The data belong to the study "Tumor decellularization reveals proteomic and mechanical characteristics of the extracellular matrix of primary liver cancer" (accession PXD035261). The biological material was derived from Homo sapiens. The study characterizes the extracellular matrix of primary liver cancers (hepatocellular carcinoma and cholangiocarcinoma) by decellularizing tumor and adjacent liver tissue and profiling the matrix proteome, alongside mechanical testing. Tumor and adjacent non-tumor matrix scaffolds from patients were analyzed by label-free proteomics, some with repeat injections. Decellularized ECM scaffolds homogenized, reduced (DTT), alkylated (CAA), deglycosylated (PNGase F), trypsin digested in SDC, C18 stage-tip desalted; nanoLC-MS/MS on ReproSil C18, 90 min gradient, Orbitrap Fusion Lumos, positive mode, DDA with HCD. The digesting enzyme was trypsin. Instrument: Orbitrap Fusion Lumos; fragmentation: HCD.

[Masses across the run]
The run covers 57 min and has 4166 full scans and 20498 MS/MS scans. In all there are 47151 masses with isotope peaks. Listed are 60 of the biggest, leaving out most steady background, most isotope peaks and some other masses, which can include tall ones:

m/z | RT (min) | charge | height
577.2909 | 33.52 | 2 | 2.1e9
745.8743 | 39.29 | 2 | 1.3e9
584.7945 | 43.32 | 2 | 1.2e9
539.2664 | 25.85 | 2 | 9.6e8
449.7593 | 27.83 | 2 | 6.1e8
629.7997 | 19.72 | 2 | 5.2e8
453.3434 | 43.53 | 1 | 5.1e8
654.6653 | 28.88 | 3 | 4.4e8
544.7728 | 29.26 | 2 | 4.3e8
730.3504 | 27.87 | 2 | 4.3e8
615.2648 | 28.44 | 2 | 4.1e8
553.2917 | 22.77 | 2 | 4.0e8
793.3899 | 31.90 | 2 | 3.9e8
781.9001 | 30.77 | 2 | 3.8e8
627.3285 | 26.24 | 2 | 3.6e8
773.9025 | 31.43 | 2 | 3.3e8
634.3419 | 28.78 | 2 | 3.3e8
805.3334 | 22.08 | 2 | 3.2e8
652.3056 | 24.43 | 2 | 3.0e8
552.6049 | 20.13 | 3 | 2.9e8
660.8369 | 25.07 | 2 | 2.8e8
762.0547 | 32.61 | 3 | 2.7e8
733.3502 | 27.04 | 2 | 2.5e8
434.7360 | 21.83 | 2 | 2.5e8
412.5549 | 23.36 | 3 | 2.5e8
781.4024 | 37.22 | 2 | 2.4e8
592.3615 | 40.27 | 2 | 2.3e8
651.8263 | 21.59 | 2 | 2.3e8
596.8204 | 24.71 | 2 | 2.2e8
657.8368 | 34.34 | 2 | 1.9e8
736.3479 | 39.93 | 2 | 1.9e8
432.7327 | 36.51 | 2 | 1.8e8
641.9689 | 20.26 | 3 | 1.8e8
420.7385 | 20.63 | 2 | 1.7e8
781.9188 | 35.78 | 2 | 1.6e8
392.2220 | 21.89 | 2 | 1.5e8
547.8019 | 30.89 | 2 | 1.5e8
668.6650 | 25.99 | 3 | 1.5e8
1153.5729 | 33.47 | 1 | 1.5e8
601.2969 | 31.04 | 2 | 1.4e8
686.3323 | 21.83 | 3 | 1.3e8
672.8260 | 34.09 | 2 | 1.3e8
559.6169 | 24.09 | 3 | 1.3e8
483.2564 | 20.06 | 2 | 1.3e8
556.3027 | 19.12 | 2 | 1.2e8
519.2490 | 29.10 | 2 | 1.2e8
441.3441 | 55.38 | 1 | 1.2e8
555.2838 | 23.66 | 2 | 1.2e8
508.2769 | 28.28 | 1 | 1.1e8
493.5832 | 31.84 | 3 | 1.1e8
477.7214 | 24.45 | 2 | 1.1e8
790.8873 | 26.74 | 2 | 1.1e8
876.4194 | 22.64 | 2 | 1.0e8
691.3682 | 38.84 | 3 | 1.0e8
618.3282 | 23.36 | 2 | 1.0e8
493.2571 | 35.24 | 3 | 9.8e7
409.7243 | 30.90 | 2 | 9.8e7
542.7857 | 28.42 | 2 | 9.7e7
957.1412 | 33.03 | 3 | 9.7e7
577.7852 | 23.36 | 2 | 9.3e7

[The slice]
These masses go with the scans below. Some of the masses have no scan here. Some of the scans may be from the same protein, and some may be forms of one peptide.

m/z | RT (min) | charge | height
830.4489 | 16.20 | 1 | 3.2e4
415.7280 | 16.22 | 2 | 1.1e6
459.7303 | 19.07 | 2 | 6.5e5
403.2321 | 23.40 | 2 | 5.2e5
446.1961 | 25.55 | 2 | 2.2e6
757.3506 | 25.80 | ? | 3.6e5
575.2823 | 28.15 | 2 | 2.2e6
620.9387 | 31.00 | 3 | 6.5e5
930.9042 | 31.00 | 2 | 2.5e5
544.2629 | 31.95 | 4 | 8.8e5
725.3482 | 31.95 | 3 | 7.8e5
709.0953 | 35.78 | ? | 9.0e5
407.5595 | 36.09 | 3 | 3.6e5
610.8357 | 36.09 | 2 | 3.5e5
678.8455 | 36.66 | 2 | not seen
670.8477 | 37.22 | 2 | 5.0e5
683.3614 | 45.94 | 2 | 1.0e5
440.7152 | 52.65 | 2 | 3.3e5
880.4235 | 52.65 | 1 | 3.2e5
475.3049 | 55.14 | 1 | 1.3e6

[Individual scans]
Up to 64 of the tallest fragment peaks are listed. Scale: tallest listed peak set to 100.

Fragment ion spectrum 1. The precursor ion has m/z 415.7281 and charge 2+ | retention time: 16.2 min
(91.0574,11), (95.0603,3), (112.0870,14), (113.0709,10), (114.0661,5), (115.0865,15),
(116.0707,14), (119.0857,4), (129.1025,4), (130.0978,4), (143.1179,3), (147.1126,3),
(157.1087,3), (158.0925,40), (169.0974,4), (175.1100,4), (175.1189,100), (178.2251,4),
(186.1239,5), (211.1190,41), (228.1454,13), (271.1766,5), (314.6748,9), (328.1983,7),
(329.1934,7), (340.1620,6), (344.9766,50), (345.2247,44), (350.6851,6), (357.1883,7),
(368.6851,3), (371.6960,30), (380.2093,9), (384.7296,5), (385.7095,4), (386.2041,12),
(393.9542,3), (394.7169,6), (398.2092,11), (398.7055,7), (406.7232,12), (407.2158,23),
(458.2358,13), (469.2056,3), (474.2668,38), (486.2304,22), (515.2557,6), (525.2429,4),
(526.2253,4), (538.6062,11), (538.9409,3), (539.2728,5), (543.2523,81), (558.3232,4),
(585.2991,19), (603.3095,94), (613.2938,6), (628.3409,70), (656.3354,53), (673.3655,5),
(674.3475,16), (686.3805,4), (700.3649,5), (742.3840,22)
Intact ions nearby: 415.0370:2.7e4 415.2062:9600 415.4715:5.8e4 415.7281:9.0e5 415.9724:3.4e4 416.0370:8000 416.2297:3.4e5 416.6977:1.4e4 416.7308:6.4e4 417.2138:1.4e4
Labelled peaks: y1 at 175.1189; y3 at 345.2247; y4 at 474.2668; y5 at 603.3095; y6(2+) at 380.2093; b2 at 228.1454; b3 at 357.1883; b4 at 486.2304; b5 at 543.2523; b6 at 656.3354; y1-H2O at 157.1087; y1-NH3 at 158.0925; y2-NH3 at 271.1766; y3-NH3 at 328.1983; y5-H2O at 585.2991; y6-NH3 at 742.3840; y6-NH3(2+) at 371.6960; b2-NH3 at 211.1190; b3-NH3 at 340.1620; b4-NH3 at 469.2056; b5-H2O at 525.2429; b5-NH3 at 526.2253; a3 at 329.1934; a4 at 458.2358; a5 at 515.2557; a6 at 628.3409; prec-H2O(2+) at 406.7232; prec-NH3(2+) at 407.2158; imm(R-NH3) at 112.0870
Top candidate: AREEGIR
Confidence in the match: very likely, 95%

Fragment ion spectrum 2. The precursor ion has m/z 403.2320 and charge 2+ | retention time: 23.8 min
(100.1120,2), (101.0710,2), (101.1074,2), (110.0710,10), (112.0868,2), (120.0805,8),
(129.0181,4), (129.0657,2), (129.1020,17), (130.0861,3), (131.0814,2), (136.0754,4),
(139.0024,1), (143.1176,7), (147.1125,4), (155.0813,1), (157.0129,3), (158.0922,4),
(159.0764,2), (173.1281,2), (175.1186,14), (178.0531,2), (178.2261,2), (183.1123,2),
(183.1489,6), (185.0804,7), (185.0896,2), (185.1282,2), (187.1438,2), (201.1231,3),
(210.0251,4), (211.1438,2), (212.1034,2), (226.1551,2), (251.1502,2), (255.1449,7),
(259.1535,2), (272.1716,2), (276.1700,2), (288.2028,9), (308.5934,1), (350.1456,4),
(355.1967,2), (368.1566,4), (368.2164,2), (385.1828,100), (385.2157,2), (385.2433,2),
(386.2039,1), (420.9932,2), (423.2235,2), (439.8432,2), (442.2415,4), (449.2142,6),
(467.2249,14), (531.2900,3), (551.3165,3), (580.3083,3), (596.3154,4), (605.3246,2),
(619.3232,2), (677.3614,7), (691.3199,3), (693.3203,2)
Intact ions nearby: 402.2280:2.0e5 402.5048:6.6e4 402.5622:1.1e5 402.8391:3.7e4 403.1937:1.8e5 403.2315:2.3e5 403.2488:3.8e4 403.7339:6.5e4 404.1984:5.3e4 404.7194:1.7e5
Labelled peaks: y2 at 255.1449; y4 at 467.2249; y5 at 580.3083; y6 at 677.3614; b2 at 226.1551; b5 at 551.3165; y4-H2O at 449.2142; a1 at 101.1074; imm(H) at 110.0710
Top candidate: KPLPDHV
Confidence in the match: very likely, 90%

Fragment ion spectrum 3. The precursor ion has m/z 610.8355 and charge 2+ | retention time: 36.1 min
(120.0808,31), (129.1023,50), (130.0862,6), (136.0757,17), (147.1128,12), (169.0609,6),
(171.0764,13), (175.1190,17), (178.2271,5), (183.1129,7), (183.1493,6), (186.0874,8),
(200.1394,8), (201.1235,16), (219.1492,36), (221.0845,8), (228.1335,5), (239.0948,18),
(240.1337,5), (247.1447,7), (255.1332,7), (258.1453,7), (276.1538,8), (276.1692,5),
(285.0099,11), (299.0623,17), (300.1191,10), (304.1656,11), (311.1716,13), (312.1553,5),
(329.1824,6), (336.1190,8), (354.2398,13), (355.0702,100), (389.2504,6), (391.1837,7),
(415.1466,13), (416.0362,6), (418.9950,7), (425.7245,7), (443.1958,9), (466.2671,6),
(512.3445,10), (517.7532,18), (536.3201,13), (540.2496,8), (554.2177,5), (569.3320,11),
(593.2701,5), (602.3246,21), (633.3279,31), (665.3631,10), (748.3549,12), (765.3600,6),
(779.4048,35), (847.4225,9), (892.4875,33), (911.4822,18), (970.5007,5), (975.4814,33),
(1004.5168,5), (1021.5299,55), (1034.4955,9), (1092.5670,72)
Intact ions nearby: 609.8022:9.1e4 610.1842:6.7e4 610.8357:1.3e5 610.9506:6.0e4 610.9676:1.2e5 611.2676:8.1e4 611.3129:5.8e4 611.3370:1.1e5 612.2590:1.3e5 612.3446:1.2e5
Labelled peaks: y1 at 175.1190; y2 at 276.1692; y3 at 389.2504; y4 at 536.3201; y5 at 665.3631; y6 at 779.4048; y7 at 892.4875; y8 at 1021.5299; y9 at 1092.5670; b2 at 200.1394; b3 at 329.1824; b2-NH3 at 183.1129; b3-H2O at 311.1716; b3-NH3 at 312.1553; prec-NH3(2+) at 602.3246; imm(F) at 120.0808
Top candidate: KAELNEFLTR
Confidence in the match: near certain, 99%

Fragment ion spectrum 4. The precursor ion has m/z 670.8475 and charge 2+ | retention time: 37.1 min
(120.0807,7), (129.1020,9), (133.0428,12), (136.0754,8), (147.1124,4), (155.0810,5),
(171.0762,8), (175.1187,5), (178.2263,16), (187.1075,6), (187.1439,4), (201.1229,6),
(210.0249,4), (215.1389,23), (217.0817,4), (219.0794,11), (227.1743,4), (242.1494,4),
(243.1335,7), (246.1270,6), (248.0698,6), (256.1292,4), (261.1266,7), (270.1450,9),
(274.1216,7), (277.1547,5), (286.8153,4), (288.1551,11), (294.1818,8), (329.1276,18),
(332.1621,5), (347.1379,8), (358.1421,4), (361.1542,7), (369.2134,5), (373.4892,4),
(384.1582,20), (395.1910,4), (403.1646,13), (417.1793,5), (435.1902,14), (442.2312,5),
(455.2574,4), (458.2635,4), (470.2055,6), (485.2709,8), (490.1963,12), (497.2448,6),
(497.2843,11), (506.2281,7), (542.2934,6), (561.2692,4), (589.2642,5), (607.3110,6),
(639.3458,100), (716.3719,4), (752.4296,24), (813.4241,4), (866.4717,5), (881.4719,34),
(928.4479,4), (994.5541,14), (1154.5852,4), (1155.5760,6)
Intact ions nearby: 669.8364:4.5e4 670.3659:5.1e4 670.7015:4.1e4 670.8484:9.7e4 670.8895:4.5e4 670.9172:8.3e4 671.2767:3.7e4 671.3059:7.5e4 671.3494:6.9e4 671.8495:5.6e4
Labelled peaks: y1 at 147.1124; y5 at 485.2709; y6 at 542.2934; y7 at 639.3458; y8 at 752.4296; y9 at 881.4719; y10 at 994.5541; y11 at 1154.5852; b2 at 187.1075; b3 at 347.1379; b5 at 589.2642; y1-H2O at 129.1020; b3-H2O at 329.1276; a5 at 561.2692; int SC(cam)L at 361.1542; int C(cam)LE at 403.1646; int SC(cam)LE at 490.1963; imm(C(cam)) at 133.0428
Top candidate: VSC(cam)LEIPGPSGPK
Confidence in the match: near certain, 99%

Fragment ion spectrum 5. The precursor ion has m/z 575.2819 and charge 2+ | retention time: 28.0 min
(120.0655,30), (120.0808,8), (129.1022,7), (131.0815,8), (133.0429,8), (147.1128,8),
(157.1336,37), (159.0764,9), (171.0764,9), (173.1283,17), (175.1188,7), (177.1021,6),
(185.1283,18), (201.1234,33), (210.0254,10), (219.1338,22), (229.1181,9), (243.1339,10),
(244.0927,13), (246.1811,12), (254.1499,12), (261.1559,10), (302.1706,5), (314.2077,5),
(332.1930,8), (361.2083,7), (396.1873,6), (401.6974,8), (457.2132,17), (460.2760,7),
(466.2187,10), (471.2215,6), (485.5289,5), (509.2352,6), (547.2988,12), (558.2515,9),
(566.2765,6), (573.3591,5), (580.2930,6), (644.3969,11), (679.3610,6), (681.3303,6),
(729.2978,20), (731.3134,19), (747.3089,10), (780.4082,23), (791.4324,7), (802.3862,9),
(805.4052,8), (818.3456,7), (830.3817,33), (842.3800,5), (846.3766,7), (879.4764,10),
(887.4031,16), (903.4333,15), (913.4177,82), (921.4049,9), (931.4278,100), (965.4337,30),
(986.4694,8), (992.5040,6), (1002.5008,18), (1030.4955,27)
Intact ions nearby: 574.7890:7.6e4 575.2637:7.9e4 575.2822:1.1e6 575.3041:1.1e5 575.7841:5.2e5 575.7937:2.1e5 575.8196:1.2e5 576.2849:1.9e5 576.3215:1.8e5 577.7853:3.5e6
Labelled peaks: y1 at 120.0655; y2 at 219.1338; y7 at 805.4052; y8 at 965.4337; b2 at 185.1283; b6 at 731.3134; b7 at 830.3817; b8 at 931.4278; b8(2+) at 466.2187; b9 at 1030.4955; y2-H2O at 201.1234; y3-H2O at 302.1706; b8-H2O at 913.4177; b8-H2O(2+) at 457.2132; a2 at 157.1336; a7 at 802.3862; a8 at 903.4333; a9 at 1002.5008; prec-H2O(2+) at 566.2765; imm(C(cam)) at 133.0429
Top candidate: ALC(cam)DRDVTVT
Confidence in the match: near certain, 99%

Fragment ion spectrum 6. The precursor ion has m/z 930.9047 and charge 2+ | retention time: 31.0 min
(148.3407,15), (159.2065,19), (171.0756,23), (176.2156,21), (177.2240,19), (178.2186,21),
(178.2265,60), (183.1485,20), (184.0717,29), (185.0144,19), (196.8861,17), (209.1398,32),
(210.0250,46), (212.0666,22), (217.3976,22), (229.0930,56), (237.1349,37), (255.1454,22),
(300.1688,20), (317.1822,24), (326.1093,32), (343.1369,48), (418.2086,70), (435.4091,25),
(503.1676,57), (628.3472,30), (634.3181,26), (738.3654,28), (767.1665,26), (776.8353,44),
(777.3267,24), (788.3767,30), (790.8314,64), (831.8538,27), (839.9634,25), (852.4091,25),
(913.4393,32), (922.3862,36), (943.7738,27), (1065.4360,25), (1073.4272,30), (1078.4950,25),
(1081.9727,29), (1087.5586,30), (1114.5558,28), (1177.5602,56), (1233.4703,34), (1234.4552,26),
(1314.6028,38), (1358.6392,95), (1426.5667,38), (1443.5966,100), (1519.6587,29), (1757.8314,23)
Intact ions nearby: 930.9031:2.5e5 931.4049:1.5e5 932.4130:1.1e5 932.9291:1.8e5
Labelled peaks: y3 at 418.2086; y5 at 628.3472; y6 at 788.3767; y11 at 1358.6392; b2 at 229.0930; b3 at 343.1369; b4 at 503.1676; b9 at 1073.4272; b10 at 1233.4703; b12 at 1443.5966; b13(2+) at 790.8314; b2-NH3 at 212.0666; b3-NH3 at 326.1093; b12-NH3 at 1426.5667; b14-NH3(2+) at 831.8538; prec-NH3(2+) at 922.3862; int HV-CO at 209.1398; int HV at 237.1349
Top candidate: NNNC(cam)PEKTDC(cam)PIHVY
Confidence in the match: near certain, 99%

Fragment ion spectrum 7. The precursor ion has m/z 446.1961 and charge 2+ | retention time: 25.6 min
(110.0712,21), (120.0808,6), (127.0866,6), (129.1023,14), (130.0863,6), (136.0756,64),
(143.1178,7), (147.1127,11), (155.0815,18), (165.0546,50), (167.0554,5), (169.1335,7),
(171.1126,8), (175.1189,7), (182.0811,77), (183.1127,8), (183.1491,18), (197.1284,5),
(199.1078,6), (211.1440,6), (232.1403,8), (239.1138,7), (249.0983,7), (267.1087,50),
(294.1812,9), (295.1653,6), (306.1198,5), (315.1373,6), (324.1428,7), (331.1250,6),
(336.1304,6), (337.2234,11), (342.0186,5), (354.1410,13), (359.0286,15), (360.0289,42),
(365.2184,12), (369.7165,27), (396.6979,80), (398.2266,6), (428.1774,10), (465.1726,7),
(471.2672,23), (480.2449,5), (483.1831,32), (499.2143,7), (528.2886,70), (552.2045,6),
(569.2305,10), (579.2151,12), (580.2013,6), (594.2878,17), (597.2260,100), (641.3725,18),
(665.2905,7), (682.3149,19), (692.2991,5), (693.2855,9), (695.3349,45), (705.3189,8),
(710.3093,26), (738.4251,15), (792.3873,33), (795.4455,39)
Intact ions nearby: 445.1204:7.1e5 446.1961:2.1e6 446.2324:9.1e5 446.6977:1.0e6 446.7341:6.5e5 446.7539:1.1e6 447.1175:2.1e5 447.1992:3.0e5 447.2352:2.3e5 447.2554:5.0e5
Labelled peaks: y1 at 182.0811; y2 at 295.1653; b2 at 267.1087; b3 at 354.1410; b4 at 483.1831; b5 at 597.2260; b6 at 710.3093; b2-H2O at 249.0983; b3-H2O at 336.1304; b4-H2O at 465.1726; b5-H2O at 579.2151; b5-NH3 at 580.2013; b6-H2O at 692.2991; b6-NH3 at 693.2855; a2 at 239.1138; a5 at 569.2305; a6 at 682.3149; int SEN at 331.1250; imm(H) at 110.0712; imm(Y) at 136.0756
Top candidate: HESENLY
Confidence in the match: near certain, 98%

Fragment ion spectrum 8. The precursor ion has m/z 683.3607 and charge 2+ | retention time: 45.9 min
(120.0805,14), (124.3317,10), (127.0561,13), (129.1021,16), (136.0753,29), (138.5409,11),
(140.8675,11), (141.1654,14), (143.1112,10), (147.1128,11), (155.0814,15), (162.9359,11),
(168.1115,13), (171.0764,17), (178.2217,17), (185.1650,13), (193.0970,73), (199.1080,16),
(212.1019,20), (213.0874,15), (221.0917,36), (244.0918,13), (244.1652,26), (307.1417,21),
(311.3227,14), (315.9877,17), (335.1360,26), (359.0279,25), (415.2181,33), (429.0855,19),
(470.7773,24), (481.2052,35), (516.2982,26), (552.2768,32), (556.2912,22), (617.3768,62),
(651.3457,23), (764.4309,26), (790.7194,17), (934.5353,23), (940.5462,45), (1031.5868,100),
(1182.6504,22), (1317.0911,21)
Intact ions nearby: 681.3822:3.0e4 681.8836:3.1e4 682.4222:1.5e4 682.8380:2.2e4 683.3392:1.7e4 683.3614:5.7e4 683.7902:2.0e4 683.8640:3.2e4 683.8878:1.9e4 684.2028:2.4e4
Labelled peaks: y4 at 415.2181; y5 at 552.2768; y6 at 651.3457; y7 at 764.4309; y9 at 934.5353; y10 at 1031.5868; y10(2+) at 516.2982; b2 at 221.0917; b3 at 335.1360; a2 at 193.0970; a3 at 307.1417; int PG at 155.0814; int NP at 212.1019; int PD at 213.0874; int PGLLVH at 617.3768; imm(Y) at 136.0753
Top candidate: GYNPGLLVHPDLA
Confidence in the match: near certain, 99%

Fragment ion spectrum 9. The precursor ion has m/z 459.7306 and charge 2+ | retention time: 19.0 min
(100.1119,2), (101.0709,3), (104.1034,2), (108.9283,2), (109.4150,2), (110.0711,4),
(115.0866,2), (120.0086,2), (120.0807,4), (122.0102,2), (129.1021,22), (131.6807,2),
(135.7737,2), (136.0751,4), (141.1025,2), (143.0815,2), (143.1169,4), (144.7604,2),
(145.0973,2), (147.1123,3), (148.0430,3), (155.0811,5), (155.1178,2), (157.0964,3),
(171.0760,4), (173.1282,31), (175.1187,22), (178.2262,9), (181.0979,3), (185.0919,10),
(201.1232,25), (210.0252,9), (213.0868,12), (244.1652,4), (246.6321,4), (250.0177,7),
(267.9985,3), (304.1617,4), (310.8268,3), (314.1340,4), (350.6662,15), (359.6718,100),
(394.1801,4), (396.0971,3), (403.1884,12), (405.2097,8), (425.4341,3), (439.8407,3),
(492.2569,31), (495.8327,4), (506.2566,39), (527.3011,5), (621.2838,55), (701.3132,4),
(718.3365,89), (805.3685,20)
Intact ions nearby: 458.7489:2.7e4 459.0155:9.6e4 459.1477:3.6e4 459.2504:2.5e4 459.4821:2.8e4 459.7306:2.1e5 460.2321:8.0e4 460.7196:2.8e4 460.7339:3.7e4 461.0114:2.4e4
Labelled peaks: y1 at 175.1187; y2 at 304.1617; y3 at 405.2097; y4 at 506.2566; y5 at 621.2838; y6 at 718.3365; y6(2+) at 359.6718; y7 at 805.3685; y7(2+) at 403.1884; b2 at 201.1232; y6-NH3 at 701.3132; y6-H2O(2+) at 350.6662; y7-H2O(2+) at 394.1801; a2 at 173.1282; int SP-CO at 157.0964; int SP at 185.0919; int PD at 213.0868; int PDT at 314.1340
Top candidate: ISPDTTER
Confidence in the match: near certain, 99%

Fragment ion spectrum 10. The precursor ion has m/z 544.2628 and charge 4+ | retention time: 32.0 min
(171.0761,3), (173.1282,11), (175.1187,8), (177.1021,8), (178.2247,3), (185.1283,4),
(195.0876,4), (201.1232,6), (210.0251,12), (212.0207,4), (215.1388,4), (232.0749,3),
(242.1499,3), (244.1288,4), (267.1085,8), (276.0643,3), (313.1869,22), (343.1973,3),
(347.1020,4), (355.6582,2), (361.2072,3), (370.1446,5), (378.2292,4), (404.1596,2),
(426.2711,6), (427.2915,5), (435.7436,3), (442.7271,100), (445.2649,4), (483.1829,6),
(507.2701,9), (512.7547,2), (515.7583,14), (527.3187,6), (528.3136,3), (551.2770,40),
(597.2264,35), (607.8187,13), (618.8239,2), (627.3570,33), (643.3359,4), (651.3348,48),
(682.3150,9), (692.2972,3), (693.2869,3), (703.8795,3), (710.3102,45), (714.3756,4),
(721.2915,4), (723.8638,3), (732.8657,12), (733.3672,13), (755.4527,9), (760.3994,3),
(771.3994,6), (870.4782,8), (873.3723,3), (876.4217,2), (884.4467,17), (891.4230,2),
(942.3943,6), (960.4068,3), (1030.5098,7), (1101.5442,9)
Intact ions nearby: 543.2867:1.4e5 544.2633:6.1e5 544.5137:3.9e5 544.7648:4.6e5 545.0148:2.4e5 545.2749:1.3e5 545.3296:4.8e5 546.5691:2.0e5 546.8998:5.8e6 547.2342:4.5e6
Relative to scan 7, the neutral mass is about 1282.64 Da heavier. The peaks in common include that scan's b2, b4, b5 and b6.
Labelled peaks: y1 at 175.1187; y5 at 627.3570; y6 at 755.4527; y6(2+) at 378.2292; y7 at 870.4782; y7(2+) at 435.7436; y8 at 1030.5098; y8(2+) at 515.7583; y9 at 1101.5442; y9(2+) at 551.2770; y10(2+) at 607.8187; y11(2+) at 651.3348; y12(2+) at 732.8657; b2 at 267.1085; b4 at 483.1829; b5 at 597.2264; b6 at 710.3102; b6(2+) at 355.6582; b7 at 873.3723; b8 at 960.4068; y12-H2O(2+) at 723.8638; b6-H2O at 692.2972; b6-NH3 at 693.2869; b8-H2O at 942.3943; a6 at 682.3150; int SI-CO at 173.1282; int IA at 185.1283; int SI at 201.1232; int AC(cam) at 232.0749; int DK at 244.1288; int C(cam)D at 276.0643; int AC(cam)D at 347.1020; int C(cam)DK at 404.1596; y12(2+) iso1 at 733.3672
Top candidate: HESENLYSIAC(cam)DKPQQVR
Confidence in the match: near certain, 99%

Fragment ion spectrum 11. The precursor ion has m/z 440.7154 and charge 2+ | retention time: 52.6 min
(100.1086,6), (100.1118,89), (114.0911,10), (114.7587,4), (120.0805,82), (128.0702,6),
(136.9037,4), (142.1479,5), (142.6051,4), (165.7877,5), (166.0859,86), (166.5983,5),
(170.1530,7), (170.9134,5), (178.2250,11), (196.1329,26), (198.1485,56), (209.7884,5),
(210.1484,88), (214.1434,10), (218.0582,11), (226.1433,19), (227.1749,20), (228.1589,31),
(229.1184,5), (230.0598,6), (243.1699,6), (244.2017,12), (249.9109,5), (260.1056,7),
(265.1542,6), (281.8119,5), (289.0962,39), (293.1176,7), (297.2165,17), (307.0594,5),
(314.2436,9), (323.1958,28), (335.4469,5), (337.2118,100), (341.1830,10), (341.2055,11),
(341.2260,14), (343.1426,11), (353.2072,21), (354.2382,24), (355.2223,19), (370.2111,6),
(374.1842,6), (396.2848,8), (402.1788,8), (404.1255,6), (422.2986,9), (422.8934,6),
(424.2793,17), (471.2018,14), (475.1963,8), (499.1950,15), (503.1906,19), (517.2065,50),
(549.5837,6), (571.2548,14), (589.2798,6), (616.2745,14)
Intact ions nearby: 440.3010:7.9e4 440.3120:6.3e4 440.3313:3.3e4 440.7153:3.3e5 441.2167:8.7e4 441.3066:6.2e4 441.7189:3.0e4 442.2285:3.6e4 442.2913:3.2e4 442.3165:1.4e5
Labelled peaks: y1 at 166.0859; y2 at 265.1542; b2 at 218.0582; b3 at 289.0962; b4 at 402.1788; b5 at 517.2065; b6 at 616.2745; b5-H2O at 499.1950; a4 at 374.1842; imm(F) at 120.0805
Top candidate: C(cam)GALDVVF
Confidence in the match: near certain, 98%

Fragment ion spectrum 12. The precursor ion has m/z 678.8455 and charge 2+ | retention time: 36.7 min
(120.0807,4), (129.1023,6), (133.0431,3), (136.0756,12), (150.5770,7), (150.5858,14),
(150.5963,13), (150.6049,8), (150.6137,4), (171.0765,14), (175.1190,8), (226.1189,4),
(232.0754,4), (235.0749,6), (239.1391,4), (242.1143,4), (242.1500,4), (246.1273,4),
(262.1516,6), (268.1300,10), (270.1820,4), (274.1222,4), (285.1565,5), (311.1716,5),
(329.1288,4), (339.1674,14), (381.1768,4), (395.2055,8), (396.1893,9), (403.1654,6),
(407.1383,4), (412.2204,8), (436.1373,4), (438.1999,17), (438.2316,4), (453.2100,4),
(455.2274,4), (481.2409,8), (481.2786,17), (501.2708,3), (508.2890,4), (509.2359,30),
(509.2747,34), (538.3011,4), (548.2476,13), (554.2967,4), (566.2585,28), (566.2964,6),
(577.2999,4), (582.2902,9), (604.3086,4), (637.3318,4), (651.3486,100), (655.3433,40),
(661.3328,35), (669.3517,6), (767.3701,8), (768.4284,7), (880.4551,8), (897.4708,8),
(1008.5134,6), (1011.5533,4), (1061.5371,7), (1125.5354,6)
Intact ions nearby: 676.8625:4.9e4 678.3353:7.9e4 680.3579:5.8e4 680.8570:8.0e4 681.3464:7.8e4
Labelled peaks: y5 at 501.2708; y7 at 655.3433; y8 at 768.4284; y9 at 897.4708; y1-H2O at 129.1023; y2-H2O at 242.1500; y7-H2O at 637.3318; y9-NH3 at 880.4551; b3-H2O at 329.1288; imm(C(cam)) at 133.0431
Top candidate: VSC(cam)LEIPGPSGP(ox)K
Confidence in the match: long shot, 30%
Other possibilities: VSC(cam)LEIP(ox)GPSGPK (long shot, 5%); another sequence or form (likely, 65%)
Localization is not certain.

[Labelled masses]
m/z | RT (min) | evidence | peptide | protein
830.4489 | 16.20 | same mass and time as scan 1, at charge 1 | AREEGIR | COL6A2 (or a close relative)
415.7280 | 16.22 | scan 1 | AREEGIR | COL6A2 (or a close relative)
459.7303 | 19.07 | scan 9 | ISPDTTER | COL6A2
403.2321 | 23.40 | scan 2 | KPLPDHV | RPS3
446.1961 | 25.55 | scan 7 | HESENLY | COL6A2
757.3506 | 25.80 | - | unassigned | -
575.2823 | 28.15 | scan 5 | ALC(cam)DRDVTVT | COL6A2
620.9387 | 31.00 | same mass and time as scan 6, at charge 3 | NNNC(cam)PEKTDC(cam)PIHVY | COL6A2
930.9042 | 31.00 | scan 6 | NNNC(cam)PEKTDC(cam)PIHVY | COL6A2
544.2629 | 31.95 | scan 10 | HESENLYSIAC(cam)DKPQQVR | COL6A2
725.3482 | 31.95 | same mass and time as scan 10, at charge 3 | HESENLYSIAC(cam)DKPQQVR | COL6A2
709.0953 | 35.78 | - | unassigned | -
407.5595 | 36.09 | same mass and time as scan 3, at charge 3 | KAELNEFLTR | RPS3
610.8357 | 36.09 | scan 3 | KAELNEFLTR | RPS3
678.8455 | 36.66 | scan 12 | VSC(cam)LEIPGPSGP(ox)K (only a guess) | COL6A2, if the peptide is right
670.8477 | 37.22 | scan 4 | VSC(cam)LEIPGPSGPK | COL6A2
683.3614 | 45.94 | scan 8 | GYNPGLLVHPDLA | NFKB1
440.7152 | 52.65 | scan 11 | C(cam)GALDVVF | COL6A2
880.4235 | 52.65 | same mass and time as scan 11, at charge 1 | C(cam)GALDVVF | COL6A2
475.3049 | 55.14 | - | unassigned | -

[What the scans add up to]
- Scans 1, 4, 5, 6, 7, 9, 10 and 11: 8 peptides of Collagen alpha-2(VI) chain (COL6A2, P12110). These scans cover residues 26-48, 180-186, 249-261, 611-618, 746-755 and 767-784 of its 1019 residues. 1 of the peptides could also come from a close relative. Scan 12 may belong here too.
- Scans 2 and 3: 2 peptides of Small ribosomal subunit protein uS3 (RPS3, P23396). These scans cover residues 18-27 and 202-208 of its 243 residues.